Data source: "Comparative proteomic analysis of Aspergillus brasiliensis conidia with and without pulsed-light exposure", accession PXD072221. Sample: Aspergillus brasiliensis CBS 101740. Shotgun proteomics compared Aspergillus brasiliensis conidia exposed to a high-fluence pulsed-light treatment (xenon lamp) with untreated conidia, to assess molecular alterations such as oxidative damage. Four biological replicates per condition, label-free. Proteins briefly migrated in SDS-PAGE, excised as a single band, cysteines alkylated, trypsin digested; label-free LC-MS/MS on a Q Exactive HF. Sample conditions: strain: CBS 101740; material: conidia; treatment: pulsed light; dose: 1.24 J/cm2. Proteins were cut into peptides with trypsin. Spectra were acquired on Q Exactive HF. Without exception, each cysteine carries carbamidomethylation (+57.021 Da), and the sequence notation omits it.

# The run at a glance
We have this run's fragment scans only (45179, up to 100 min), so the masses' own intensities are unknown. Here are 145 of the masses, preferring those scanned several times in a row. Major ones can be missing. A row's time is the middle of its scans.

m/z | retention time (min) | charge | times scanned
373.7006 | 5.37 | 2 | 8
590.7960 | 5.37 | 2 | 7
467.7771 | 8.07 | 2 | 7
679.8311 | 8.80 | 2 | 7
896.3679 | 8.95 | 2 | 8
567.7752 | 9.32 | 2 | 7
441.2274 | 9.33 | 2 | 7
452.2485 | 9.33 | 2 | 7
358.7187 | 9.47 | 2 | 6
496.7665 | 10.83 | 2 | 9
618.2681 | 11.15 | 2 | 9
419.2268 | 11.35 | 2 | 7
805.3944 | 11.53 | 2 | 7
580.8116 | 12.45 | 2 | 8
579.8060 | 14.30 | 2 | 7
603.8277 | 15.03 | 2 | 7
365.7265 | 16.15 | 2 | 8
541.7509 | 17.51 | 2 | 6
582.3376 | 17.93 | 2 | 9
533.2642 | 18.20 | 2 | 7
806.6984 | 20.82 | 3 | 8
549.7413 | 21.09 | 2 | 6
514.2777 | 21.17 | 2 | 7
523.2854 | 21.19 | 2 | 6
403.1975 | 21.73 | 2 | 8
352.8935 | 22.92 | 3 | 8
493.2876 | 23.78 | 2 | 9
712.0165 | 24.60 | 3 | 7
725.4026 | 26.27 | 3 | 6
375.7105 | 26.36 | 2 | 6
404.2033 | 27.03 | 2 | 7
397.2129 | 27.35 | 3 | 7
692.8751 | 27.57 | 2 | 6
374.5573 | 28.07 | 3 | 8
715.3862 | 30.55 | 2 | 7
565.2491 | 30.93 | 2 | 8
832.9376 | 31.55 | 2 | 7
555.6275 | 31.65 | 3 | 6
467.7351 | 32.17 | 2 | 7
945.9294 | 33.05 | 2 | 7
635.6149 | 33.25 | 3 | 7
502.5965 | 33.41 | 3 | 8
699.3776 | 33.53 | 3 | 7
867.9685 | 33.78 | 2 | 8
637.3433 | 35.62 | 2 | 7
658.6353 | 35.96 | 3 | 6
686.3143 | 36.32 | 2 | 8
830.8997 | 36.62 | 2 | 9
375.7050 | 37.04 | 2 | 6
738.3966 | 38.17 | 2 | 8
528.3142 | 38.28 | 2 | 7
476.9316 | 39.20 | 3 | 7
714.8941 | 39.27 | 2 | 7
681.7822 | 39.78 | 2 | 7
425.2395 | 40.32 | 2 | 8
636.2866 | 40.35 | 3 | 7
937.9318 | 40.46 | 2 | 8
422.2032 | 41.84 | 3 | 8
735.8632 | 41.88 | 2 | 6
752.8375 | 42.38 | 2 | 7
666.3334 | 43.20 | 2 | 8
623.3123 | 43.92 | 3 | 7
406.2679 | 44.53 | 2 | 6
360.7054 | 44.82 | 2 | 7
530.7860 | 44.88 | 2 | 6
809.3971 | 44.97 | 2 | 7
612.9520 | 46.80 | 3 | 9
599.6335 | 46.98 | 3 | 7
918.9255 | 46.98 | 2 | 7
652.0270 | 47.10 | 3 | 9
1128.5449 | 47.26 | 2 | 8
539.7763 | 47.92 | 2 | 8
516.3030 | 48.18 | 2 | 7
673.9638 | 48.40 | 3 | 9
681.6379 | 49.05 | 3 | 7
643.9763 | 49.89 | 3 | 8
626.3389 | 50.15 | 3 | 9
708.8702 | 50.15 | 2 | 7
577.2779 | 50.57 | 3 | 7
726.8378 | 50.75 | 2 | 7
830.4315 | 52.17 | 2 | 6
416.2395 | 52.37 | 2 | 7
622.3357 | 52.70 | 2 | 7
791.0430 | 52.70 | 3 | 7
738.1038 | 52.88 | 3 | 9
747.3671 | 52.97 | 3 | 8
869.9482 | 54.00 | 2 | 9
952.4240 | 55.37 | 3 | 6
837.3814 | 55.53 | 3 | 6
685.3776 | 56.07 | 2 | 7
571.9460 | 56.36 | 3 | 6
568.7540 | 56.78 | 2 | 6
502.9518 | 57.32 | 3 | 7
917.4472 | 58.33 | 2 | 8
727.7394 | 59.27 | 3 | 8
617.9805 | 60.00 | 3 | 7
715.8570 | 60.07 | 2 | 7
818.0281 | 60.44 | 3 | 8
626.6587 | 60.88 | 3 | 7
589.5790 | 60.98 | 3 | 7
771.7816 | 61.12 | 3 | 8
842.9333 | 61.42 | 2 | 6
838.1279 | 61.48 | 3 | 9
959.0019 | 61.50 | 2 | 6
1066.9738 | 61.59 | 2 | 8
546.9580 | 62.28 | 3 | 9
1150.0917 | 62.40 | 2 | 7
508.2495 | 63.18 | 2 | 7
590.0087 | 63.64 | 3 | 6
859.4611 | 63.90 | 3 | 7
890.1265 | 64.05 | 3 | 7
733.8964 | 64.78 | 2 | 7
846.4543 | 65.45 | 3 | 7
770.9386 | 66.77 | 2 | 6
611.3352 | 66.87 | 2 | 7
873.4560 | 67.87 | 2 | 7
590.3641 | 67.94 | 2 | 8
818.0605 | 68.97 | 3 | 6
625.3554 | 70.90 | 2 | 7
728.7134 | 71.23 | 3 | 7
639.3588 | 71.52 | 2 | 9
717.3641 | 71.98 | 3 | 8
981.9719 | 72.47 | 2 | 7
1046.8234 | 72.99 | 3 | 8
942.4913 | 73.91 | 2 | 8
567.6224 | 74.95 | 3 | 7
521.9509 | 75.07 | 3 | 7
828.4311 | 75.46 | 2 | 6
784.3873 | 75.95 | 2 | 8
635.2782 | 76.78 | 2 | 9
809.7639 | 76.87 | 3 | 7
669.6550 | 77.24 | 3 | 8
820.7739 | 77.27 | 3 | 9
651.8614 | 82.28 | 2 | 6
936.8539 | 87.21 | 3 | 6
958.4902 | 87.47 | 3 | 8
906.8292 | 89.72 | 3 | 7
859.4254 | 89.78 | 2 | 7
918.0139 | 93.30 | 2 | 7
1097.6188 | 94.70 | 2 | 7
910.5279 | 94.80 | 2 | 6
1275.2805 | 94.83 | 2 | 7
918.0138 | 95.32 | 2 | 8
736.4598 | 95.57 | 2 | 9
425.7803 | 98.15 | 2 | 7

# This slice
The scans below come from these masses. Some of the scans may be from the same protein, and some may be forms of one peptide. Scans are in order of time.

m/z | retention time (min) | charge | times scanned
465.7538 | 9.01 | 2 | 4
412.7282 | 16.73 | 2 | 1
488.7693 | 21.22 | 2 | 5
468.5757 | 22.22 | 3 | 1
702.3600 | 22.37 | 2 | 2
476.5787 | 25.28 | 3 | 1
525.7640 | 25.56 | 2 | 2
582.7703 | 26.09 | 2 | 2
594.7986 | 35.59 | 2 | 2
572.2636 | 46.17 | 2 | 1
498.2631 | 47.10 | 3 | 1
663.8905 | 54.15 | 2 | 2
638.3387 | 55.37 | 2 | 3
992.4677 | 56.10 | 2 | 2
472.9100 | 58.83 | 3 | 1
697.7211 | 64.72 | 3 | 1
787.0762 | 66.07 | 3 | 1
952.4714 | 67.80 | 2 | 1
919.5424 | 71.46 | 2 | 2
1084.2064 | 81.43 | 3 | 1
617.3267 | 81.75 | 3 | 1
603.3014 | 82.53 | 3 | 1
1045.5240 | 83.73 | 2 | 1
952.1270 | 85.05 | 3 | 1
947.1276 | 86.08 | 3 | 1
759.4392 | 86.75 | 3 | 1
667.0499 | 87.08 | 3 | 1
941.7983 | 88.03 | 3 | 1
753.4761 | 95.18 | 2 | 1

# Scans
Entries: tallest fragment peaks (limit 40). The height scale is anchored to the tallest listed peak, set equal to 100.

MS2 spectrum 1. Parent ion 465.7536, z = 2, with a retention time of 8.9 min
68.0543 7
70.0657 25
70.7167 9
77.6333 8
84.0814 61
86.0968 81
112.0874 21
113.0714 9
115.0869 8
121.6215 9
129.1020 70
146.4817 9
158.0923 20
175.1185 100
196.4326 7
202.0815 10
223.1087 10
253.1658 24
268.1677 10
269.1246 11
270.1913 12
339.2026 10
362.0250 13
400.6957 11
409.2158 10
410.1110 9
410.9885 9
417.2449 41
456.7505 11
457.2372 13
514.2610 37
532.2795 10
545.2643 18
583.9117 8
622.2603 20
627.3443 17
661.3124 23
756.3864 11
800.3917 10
Possible peptides:
  IREDLER - 0.99
Identified fragments: [(175.1185, "y1"), (417.2449, "y3"), (661.3124, "y5"), (270.1913, "b2"), (514.2610, "b4"), (627.3443, "b5"), (756.3864, "b6"), (158.0923, "y1-17"), (800.3917, "y6-17"), (400.6957, "y6-17^2+"), (253.1658, "b2-17"), (456.7505, "prec-18^2+"), (457.2372, "prec-17^2+"), (86.0968, "imm(L/I)"), (112.0874, "imm(R-17)")]

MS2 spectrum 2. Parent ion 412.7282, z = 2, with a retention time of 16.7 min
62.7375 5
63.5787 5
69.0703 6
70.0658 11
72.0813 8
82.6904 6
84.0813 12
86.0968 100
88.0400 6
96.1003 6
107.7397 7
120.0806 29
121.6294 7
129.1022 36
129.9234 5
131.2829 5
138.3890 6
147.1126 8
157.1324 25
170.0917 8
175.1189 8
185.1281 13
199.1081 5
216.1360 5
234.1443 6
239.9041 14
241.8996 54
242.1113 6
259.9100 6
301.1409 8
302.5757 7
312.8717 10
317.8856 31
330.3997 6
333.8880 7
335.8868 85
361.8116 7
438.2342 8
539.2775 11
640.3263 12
Possible peptides:
  IATTGFSK - 0.98
Identified fragments: [(147.1126, "y1"), (234.1443, "y2"), (438.2342, "y4"), (539.2775, "y5"), (640.3263, "y6"), (185.1281, "b2"), (129.1022, "y1-18"), (216.1360, "y2-18"), (157.1324, "a2"), (84.0813, "imm(K-17)"), (86.0968, "imm(L/I)"), (120.0806, "imm(F)")]

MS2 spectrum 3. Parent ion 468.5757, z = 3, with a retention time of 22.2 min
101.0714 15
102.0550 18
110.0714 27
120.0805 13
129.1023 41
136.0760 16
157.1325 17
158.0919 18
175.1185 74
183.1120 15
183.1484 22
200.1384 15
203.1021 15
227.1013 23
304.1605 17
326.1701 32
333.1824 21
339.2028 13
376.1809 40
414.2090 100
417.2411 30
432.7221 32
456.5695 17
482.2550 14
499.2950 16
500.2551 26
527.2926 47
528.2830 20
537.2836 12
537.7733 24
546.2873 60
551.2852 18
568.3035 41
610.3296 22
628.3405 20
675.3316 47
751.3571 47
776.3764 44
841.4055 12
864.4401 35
Possible peptides:
  RAGELTTEELER - 0.99
Identified fragments: [(175.1185, "y1"), (304.1605, "y2"), (417.2411, "y3"), (546.2873, "y4"), (675.3316, "y5"), (776.3764, "y6"), (414.2090, "b4"), (527.2926, "b5"), (628.3405, "b6"), (158.0919, "y1-17"), (610.3296, "b6-18"), (841.4055, "b8-17"), (499.2950, "a5"), (203.1021, "int. TT"), (102.0550, "imm(E)")]

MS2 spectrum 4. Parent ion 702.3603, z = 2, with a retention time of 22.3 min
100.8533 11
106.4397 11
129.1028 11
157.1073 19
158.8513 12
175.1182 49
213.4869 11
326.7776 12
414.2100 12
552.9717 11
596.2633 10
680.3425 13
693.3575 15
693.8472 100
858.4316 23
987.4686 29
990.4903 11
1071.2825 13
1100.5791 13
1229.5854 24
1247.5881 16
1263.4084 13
Possible peptides:
  RAGELTTEELER - 0.99
Identified fragments: [(175.1182, "y1"), (1247.5881, "y11"), (414.2100, "b4"), (858.4316, "b8"), (987.4686, "b9"), (1100.5791, "b10"), (1229.5854, "b11"), (157.1073, "y1-18"), (693.3575, "prec-18^2+"), (693.8472, "prec-17^2+")]

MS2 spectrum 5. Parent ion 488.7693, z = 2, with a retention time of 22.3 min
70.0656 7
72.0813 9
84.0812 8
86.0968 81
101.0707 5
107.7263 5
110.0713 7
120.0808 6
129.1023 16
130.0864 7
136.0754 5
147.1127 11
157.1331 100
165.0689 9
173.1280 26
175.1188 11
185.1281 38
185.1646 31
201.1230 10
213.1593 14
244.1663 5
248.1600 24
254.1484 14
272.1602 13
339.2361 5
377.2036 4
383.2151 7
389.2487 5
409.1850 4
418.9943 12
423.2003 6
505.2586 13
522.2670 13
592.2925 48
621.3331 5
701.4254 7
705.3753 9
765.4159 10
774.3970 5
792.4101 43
Possible peptides:
  ALSISGAETK - 0.99
Identified fragments: [(147.1127, "y1"), (248.1600, "y2"), (377.2036, "y3"), (505.2586, "y5"), (592.2925, "y6"), (705.3753, "y7"), (792.4101, "y8"), (185.1281, "b2"), (272.1602, "b3"), (129.1023, "y1-18"), (130.0864, "y1-17"), (774.3970, "y8-18"), (254.1484, "b3-18"), (157.1331, "a2"), (244.1663, "a3"), (173.1280, "int. LS-28"), (201.1230, "int. LS"), (84.0812, "imm(K-17)"), (86.0968, "imm(L/I)")]

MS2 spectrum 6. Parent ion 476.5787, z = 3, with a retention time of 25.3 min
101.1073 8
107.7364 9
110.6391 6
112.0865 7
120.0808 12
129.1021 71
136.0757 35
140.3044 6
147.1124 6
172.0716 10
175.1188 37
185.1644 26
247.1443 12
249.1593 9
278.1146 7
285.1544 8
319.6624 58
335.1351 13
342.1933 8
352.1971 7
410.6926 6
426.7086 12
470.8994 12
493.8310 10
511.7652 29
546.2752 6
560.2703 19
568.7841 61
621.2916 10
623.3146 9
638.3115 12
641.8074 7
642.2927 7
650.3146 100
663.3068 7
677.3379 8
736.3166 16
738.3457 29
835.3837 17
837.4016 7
Possible peptides:
  KYNGIVDCFRR - 0.99
Identified fragments: [(175.1188, "y1"), (638.3115, "y4"), (319.6624, "y4^2+"), (426.7086, "y6^2+"), (511.7652, "y8^2+"), (568.7841, "y9^2+"), (650.3146, "y10^2+"), (621.2916, "y4-17"), (736.3166, "y5-17"), (835.3837, "y6-17"), (560.2703, "y9-17^2+"), (641.8074, "y10-17^2+"), (101.1073, "a1"), (470.8994, "prec-17^3+"), (172.0716, "int. NG"), (278.1146, "int. YN"), (285.1544, "int. NGI"), (335.1351, "int. YNG"), (112.0865, "imm(R-17)"), (120.0808, "imm(F)"), (136.0757, "imm(Y)")]

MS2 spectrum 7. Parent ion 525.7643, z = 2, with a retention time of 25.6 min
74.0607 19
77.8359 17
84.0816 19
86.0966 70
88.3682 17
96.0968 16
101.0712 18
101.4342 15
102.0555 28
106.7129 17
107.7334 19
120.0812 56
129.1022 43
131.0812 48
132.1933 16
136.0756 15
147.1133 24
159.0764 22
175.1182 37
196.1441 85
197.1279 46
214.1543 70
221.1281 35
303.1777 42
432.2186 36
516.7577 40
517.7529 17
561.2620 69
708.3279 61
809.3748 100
Possible peptides:
  QITFEEQR - 0.99
Identified fragments: [(175.1182, "y1"), (303.1777, "y2"), (432.2186, "y3"), (561.2620, "y4"), (708.3279, "y5"), (809.3748, "y6"), (101.0712, "a1"), (214.1543, "a2"), (516.7577, "prec-18^2+"), (74.0607, "imm(T)"), (86.0966, "imm(L/I)"), (102.0555, "imm(E)"), (120.0812, "imm(F)")]

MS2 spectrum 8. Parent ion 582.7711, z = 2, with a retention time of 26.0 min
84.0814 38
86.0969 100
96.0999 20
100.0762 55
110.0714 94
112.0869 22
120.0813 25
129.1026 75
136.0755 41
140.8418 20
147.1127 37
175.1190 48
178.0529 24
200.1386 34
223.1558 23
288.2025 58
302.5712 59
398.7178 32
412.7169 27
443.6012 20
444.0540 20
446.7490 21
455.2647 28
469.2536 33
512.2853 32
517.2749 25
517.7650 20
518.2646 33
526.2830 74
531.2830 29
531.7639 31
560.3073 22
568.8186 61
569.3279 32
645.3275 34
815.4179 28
Possible peptides: not identified

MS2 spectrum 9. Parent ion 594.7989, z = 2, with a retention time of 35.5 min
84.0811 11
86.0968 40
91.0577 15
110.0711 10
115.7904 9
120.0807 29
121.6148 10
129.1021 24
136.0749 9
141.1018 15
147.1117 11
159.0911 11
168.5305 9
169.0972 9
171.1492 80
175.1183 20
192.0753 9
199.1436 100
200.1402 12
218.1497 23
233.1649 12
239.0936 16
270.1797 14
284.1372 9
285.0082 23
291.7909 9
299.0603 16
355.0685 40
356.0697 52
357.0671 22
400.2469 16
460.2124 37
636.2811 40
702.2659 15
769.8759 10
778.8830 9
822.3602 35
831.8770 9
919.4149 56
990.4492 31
Possible peptides:
  VVAPWSSEDAK - 0.99
Identified fragments: [(147.1117, "y1"), (218.1497, "y2"), (636.2811, "y6"), (822.3602, "y7"), (919.4149, "y8"), (460.2124, "y8^2+"), (990.4492, "y9"), (199.1436, "b2"), (270.1797, "b3"), (129.1021, "y1-18"), (200.1402, "y2-18"), (171.1492, "a2"), (141.1018, "int. AP-28"), (169.0972, "int. AP"), (284.1372, "int. PW"), (702.2659, "int. PWSSED"), (84.0811, "imm(K-17)"), (159.0911, "imm(W)")]

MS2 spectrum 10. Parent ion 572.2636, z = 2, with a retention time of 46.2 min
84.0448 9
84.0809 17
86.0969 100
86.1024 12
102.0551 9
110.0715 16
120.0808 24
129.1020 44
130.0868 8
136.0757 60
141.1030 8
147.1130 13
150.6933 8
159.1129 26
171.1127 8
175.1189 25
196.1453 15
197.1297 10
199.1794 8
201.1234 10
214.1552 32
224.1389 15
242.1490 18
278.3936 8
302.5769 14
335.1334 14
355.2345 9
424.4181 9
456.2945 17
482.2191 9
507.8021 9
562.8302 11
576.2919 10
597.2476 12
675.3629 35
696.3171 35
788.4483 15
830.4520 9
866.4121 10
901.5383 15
Possible peptides:
  YNGIVDCFR - 0.98
Identified fragments: [(175.1189, "y1"), (482.2191, "y3"), (597.2476, "y4"), (696.3171, "y5"), (866.4121, "y7"), (335.1334, "b3"), (86.0969, "imm(L/I)"), (120.0808, "imm(F)"), (136.0757, "imm(Y)")]

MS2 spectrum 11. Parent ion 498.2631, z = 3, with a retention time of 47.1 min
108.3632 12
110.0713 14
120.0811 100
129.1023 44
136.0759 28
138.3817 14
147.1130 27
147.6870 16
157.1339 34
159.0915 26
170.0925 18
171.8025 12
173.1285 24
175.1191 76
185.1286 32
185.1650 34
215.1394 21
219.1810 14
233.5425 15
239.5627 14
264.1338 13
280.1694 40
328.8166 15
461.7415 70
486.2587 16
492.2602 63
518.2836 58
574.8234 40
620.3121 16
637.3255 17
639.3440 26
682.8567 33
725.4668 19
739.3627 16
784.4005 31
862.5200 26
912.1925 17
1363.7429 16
Possible peptides:
  QSELLFSEIRDR - 0.99
Identified fragments: [(175.1191, "y1"), (280.1694, "y4^2+"), (461.7415, "y7^2+"), (518.2836, "y8^2+"), (574.8234, "y9^2+"), (639.3440, "y10^2+"), (682.8567, "y11^2+"), (492.2602, "prec-18^3+"), (120.0811, "imm(F)")]

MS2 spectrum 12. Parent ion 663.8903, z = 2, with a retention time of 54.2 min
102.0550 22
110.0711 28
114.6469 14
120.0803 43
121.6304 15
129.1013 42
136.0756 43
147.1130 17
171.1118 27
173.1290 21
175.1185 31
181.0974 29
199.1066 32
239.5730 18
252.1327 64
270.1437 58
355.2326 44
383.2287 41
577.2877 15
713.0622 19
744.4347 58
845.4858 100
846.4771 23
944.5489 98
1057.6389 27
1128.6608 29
Possible peptides:
  PTAIVTGATGILGR - 0.90
Identified fragments: [(175.1185, "y1"), (744.4347, "y8"), (845.4858, "y9"), (944.5489, "y10"), (1057.6389, "y11"), (1128.6608, "y12"), (199.1066, "b2"), (270.1437, "b3"), (383.2287, "b4"), (181.0974, "b2-18"), (252.1327, "b3-18"), (171.1118, "a2"), (355.2326, "a4")]

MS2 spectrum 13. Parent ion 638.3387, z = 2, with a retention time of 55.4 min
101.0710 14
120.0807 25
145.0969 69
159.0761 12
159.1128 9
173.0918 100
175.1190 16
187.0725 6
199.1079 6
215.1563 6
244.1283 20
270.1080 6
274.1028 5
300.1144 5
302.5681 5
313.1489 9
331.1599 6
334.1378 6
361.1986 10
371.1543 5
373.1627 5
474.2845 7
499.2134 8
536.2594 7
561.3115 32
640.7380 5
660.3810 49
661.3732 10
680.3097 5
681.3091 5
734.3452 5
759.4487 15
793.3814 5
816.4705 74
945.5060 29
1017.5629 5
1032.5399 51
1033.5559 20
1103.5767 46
Possible peptides:
  TAASEGVVSLWR - 0.99
Identified fragments: [(175.1190, "y1"), (361.1986, "y2"), (474.2845, "y3"), (561.3115, "y4"), (660.3810, "y5"), (759.4487, "y6"), (816.4705, "y7"), (945.5060, "y8"), (1032.5399, "y9"), (1103.5767, "y10"), (173.0918, "b2"), (244.1283, "b3"), (331.1599, "b4"), (313.1489, "b4-18"), (499.2134, "b6-18"), (145.0969, "a2"), (159.0761, "int. AS"), (187.0725, "int. EG"), (274.1028, "int. SEG")]

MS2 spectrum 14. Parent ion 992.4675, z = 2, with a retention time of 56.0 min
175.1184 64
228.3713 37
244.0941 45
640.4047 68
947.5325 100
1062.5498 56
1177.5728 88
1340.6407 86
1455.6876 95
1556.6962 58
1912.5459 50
Possible peptides:
  LANETDYDDGSYGPVLVR - 0.90
Identified fragments: [(175.1184, "y1"), (640.4047, "y6"), (947.5325, "y9"), (1062.5498, "y10"), (1177.5728, "y11"), (1340.6407, "y12"), (1455.6876, "y13"), (1556.6962, "y14")]

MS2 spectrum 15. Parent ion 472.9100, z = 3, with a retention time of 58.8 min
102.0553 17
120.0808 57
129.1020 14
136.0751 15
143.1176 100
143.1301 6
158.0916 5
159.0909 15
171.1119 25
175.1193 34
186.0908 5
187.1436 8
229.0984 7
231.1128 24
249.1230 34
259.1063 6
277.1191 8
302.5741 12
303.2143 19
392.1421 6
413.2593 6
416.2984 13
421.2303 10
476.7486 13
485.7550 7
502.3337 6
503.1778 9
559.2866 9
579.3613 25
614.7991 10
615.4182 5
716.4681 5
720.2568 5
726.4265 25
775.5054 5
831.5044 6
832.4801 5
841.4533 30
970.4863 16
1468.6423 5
Possible peptides:
  GLEFEDFYIKR - 0.99
Identified fragments: [(175.1193, "y1"), (303.2143, "y2"), (416.2984, "y3"), (579.3613, "y4"), (726.4265, "y5"), (841.4533, "y6"), (421.2303, "y6^2+"), (970.4863, "y7"), (485.7550, "y7^2+"), (559.2866, "y8^2+"), (171.1119, "b2"), (158.0916, "y1-17"), (476.7486, "y7-18^2+"), (614.7991, "y9-18^2+"), (143.1176, "a2"), (249.1230, "int. EF-28"), (259.1063, "int. EF-18"), (277.1191, "int. EF"), (392.1421, "int. FED"), (102.0553, "imm(E)"), (120.0808, "imm(F)"), (136.0751, "imm(Y)")]

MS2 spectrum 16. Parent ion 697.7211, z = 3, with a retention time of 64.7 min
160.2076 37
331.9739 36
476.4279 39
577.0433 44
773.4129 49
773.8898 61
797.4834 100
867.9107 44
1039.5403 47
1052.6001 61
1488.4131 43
Possible peptides:
  LDRDVTIPEPSAPGELLIR - 0.60
Identified fragments: [(797.4834, "y7"), (1052.6001, "y10"), (1039.5403, "b9")]

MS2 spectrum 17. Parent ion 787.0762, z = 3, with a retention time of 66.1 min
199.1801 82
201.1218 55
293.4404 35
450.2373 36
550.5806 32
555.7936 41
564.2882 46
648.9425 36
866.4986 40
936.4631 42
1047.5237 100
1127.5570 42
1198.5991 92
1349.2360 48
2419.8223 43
Possible peptides:
  EVTVRDALNEALAEELESNKK picked at isotope +1 - 0.60
Identified fragments: [(1047.5237, "y9"), (1127.5570, "b10"), (564.2882, "b10^2+"), (1198.5991, "b11"), (201.1218, "a2")]

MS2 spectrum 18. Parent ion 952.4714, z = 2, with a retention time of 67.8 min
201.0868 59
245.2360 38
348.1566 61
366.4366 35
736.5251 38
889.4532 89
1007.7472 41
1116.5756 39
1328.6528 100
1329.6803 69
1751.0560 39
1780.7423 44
Possible peptides:
  EAFVEPDNIGLDVSAAEK - 0.90
Identified fragments: [(889.4532, "y9"), (1116.5756, "y11"), (1328.6528, "y13"), (201.0868, "b2"), (348.1566, "b3")]

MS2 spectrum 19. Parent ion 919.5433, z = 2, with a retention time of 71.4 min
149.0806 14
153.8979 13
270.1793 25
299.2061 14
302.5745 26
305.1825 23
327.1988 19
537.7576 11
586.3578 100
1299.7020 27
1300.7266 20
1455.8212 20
Possible peptides:
  VGLIGVGSSGVQVVPAIASK - 0.90
Identified fragments: [(305.1825, "y3"), (586.3578, "y6"), (1455.8212, "y16"), (270.1793, "b3")]

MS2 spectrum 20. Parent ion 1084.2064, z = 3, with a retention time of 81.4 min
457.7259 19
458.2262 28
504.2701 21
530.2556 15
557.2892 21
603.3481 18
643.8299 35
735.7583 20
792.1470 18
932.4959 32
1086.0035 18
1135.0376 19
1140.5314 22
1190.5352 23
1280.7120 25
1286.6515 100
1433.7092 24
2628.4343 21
Possible peptides:
  VTGAEVPTPYAVGLENMSFPQEDTIVSQAAK picked at isotope +1 - 0.60
Identified fragments: [(504.2701, "y5"), (603.3481, "y6"), (932.4959, "y9"), (1286.6515, "y12"), (643.8299, "y12^2+"), (1433.7092, "y13"), (458.2262, "b5"), (557.2892, "b6"), (530.2556, "int. PTPYA")]

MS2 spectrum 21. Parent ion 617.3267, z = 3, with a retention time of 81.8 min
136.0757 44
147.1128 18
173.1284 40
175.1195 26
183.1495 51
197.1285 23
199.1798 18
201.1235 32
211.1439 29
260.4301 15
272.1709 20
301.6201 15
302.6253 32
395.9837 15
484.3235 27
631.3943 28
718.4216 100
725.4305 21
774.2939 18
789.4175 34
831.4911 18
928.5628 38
Possible peptides:
  TVNDSYIEPISFIVPR - 0.90
Identified fragments: [(175.1195, "y1"), (272.1709, "y2"), (484.3235, "y4"), (631.3943, "y5"), (718.4216, "y6"), (928.5628, "y8"), (201.1235, "b2"), (173.1284, "a2"), (183.1495, "int. PI-28"), (197.1285, "int. VP"), (211.1439, "int. PI"), (136.0757, "imm(Y)")]

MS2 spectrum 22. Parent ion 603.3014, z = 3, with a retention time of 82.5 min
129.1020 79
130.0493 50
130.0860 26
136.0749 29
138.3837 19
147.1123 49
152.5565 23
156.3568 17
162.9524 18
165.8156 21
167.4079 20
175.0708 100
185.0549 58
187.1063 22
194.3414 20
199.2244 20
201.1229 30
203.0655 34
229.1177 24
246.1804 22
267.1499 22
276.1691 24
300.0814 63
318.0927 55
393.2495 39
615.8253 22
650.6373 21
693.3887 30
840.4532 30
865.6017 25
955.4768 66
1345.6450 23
Possible peptides:
  DSDLFFKDFSNVFVK - 0.99
Identified fragments: [(147.1123, "y1"), (246.1804, "y2"), (393.2495, "y3"), (693.3887, "y6"), (840.4532, "y7"), (955.4768, "y8"), (615.8253, "y10^2+"), (203.0655, "b2"), (318.0927, "b3"), (129.1020, "y1-18"), (130.0860, "y1-17"), (185.0549, "b2-18"), (300.0814, "b3-18"), (175.0708, "a2"), (201.1229, "int. DL-28"), (229.1177, "int. DL"), (276.1691, "int. FK")]

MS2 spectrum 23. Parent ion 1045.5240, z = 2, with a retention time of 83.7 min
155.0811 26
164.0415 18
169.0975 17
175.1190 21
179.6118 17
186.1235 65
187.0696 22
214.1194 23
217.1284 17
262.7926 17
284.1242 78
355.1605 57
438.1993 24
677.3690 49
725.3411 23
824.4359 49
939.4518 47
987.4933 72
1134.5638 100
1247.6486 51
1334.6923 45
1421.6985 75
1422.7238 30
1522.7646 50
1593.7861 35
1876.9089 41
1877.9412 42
Possible peptides:
  NVPGEATSSLFYFGGLGAFR - 0.99
Identified fragments: [(175.1190, "y1"), (677.3690, "y7"), (824.4359, "y8"), (987.4933, "y9"), (1134.5638, "y10"), (1247.6486, "y11"), (1334.6923, "y12"), (1421.6985, "y13"), (1522.7646, "y14"), (1593.7861, "y15"), (1876.9089, "y18"), (214.1194, "b2"), (939.4518, "b10-17"), (186.1235, "a2"), (155.0811, "int. PG"), (187.0696, "int. GE"), (284.1242, "int. PGE"), (355.1605, "int. PGEA")]

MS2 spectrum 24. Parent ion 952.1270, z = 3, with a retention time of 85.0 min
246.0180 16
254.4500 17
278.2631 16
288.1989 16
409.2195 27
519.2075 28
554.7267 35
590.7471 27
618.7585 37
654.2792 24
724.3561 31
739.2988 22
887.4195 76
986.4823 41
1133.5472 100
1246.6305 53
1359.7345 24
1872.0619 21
Possible peptides:
  WM[+15.9949]M[+15.9949]GNLASGGAAGATSLLFVYSLDYAR - 0.90
Identified fragments: [(409.2195, "y3"), (724.3561, "y6"), (887.4195, "y7"), (986.4823, "y8"), (1133.5472, "y9"), (1246.6305, "y10"), (1359.7345, "y11")]

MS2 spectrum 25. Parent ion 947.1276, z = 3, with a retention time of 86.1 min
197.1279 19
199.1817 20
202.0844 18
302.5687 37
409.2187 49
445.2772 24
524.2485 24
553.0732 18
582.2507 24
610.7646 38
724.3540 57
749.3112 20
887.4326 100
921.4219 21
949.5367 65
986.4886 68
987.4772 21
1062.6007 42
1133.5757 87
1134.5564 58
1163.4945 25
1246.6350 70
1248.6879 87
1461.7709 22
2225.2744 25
Possible peptides:
  WMM[+15.9949]GNLASGGAAGATSLLFVYSLDYAR picked at isotope +1 - 0.45
  WM[+15.9949]MGNLASGGAAGATSLLFVYSLDYAR picked at isotope +1 - 0.35
  W[+15.9949]MMGNLASGGAAGATSLLFVYSLDYAR picked at isotope +1 - 0.10
Identified fragments for the first candidate: [(409.2187, "y3"), (524.2485, "y4"), (724.3540, "y6"), (887.4326, "y7"), (986.4886, "y8"), (1133.5757, "y9"), (1246.6350, "y10"), (749.3112, "b6"), (1163.4945, "b12")]

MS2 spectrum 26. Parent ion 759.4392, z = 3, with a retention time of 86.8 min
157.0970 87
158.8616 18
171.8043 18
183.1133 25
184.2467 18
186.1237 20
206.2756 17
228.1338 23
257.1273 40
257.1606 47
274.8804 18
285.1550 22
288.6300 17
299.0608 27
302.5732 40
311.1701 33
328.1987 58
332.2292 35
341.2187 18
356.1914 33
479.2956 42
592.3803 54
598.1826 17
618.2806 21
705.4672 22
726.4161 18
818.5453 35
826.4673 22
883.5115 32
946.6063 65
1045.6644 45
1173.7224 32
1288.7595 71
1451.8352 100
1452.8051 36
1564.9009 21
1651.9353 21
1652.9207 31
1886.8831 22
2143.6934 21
Possible peptides:
  GVAGAGVLSIYDQVQLILFGKK - 0.99
Identified fragments: [(332.2292, "y3"), (479.2956, "y4"), (592.3803, "y5"), (705.4672, "y6"), (818.5453, "y7"), (946.6063, "y8"), (1045.6644, "y9"), (1173.7224, "y10"), (1288.7595, "y11"), (1451.8352, "y12"), (726.4161, "y12^2+"), (1564.9009, "y13"), (1651.9353, "y14"), (826.4673, "y14^2+"), (157.0970, "b2"), (228.1338, "b3"), (285.1550, "b4"), (356.1914, "b5"), (257.1606, "a4"), (328.1987, "a5"), (186.1237, "int. GK"), (341.2187, "int. VQL")]

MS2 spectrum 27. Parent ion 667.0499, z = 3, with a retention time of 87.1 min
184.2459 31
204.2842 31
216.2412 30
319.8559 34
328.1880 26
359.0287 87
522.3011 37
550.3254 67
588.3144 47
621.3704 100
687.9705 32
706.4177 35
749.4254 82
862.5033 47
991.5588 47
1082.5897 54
Possible peptides:
  VAFGNVPPLLEIQVSFLR - 0.90
Identified fragments: [(522.3011, "y4"), (621.3704, "y5"), (749.4254, "y6"), (862.5033, "y7"), (991.5588, "y8"), (706.4177, "y12^2+"), (588.3144, "b6"), (550.3254, "int. PPLLE")]

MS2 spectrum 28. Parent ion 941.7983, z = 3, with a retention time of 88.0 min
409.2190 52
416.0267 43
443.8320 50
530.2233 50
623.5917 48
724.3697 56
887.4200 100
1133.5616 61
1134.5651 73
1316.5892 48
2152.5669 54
Possible peptides:
  WMMGNLASGGAAGATSLLFVYSLDYAR picked at isotope +1 - 0.60
Identified fragments: [(409.2190, "y3"), (724.3697, "y6"), (887.4200, "y7"), (1133.5616, "y9"), (1134.5651, "y9 iso1")]

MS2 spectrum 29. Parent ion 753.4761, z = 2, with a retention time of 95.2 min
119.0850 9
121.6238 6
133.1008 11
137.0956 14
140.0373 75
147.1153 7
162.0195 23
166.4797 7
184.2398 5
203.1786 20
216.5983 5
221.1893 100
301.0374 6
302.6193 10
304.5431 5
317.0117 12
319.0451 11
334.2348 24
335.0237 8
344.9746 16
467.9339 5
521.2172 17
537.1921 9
Possible peptides: no confident match

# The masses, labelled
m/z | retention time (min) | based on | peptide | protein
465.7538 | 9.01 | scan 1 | IREDLER | Ribosomal protein S13p/S18e (A0A1L9UNP1)
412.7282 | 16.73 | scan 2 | IATTGFSK | Coronin (A0A1L9UYF9)
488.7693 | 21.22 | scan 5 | ALSISGAETK | PRISE-like Rossmann-fold domain-containing protein (A0A1L9UXZ7)
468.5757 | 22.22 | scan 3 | RAGELTTEELER | Ribosomal protein S13p/S18e (A0A1L9UNP1)
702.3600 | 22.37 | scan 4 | RAGELTTEELER | Ribosomal protein S13p/S18e (A0A1L9UNP1)
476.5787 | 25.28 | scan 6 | KYNGIVDCFRR | ADP/ATP translocase (A0A1L9UFY7)
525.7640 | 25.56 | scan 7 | QITFEEQR | FAD/NAD(P)-binding domain-containing protein (A0A1L9U6X5)
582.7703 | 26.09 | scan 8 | no label | -
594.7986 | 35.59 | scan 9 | VVAPWSSEDAK | Pyruvate dehydrogenase E1 component subunit beta (A0A1L9UUK3)
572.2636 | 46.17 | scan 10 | YNGIVDCFR | ADP/ATP translocase (A0A1L9UFY7)
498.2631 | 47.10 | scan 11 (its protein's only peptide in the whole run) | QSELLFSEIRDR | Glutaminase (A0A1L9UWQ1) (rests on one peptide)
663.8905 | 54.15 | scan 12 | PTAIVTGATGILGR | PRISE-like Rossmann-fold domain-containing protein (A0A1L9UXZ7)
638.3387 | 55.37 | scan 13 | TAASEGVVSLWR | ADP/ATP translocase (A0A1L9UFY7)
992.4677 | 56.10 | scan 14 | LANETDYDDGSYGPVLVR | Peroxidase (A0A1L9UHG4)
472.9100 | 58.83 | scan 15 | GLEFEDFYIKR | RNA helicase (A0A1L9V395)
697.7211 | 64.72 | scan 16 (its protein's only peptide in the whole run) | LDRDVTIPEPSAPGELLIR (uncertain) | Enoyl reductase (ER) domain-containing protein (A0A1L9UYD6), if the peptide is right (rests on one peptide)
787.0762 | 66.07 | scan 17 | EVTVRDALNEALAEELESNKK picked at isotope +1 (uncertain) | Pyruvate dehydrogenase E1 component subunit beta (A0A1L9UUK3), if the peptide is right
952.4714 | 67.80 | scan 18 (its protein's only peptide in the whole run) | EAFVEPDNIGLDVSAAEK | Thioredoxin domain-containing protein (A0A1L9UNE9) (rests on one peptide)
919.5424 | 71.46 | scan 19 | VGLIGVGSSGVQVVPAIASK | FAD/NAD(P)-binding domain-containing protein (A0A1L9U6X5)
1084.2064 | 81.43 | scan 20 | VTGAEVPTPYAVGLENMSFPQEDTIVSQAAK picked at isotope +1 (uncertain) | Pyruvate dehydrogenase E1 component subunit beta (A0A1L9UUK3), if the peptide is right
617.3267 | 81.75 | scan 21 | TVNDSYIEPISFIVPR | Coronin (A0A1L9UYF9)
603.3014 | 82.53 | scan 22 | DSDLFFKDFSNVFVK | Peroxidase (A0A1L9UHG4)
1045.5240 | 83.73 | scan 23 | NVPGEATSSLFYFGGLGAFR | FAD/NAD(P)-binding domain-containing protein (A0A1L9U6X5)
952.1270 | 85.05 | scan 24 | WM[+15.9949]M[+15.9949]GNLASGGAAGATSLLFVYSLDYAR | ADP/ATP translocase (A0A1L9UFY7)
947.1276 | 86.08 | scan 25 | WMM[+15.9949]GNLASGGAAGATSLLFVYSLDYAR picked at isotope +1 (site uncertain) | ADP/ATP translocase (A0A1L9UFY7)
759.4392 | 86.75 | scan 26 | GVAGAGVLSIYDQVQLILFGKK | ADP/ATP translocase (A0A1L9UFY7)
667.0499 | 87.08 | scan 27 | VAFGNVPPLLEIQVSFLR | FAD/NAD(P)-binding domain-containing protein (A0A1L9U6X5)
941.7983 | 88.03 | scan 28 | WMMGNLASGGAAGATSLLFVYSLDYAR picked at isotope +1 (uncertain) | ADP/ATP translocase (A0A1L9UFY7), if the peptide is right
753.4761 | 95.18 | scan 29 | no label | -

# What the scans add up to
- Scans 1, 3 and 4: 2 peptides of Ribosomal protein S13p/S18e (ASPBRDRAFT_205622, A0A1L9UNP1). These scans cover residues 62-73 and 114-120 of its 160 residues.
- Scans 2 and 21: 2 peptides of Coronin (ASPBRDRAFT_665186, A0A1L9UYF9). These scans cover residues 239-246 and 344-359 of its 595 residues.
- Scans 5 and 12: 2 peptides of PRISE-like Rossmann-fold domain-containing protein (ASPBRDRAFT_145639, A0A1L9UXZ7). These scans cover residues 2-15 and 101-110 of its 401 residues.
- Scans 6, 10, 13, 24, 25 and 26: 5 peptides of ADP/ATP translocase (ASPBRDRAFT_44794, A0A1L9UFY7). These scans cover residues 10-32, 71-97 and 240-261 of its 267 residues. Scan 28 may belong here too.
- Scans 7, 19, 23 and 27: 4 peptides of FAD/NAD(P)-binding domain-containing protein (ASPBRDRAFT_136090, A0A1L9U6X5). These scans cover residues 178-197, 218-225, 431-448 and 501-520 of its 548 residues.
- Scans 14 and 22: 2 peptides of Peroxidase (ASPBRDRAFT_179180, A0A1L9UHG4). These scans cover residues 106-123 and 330-344 of its 563 residues.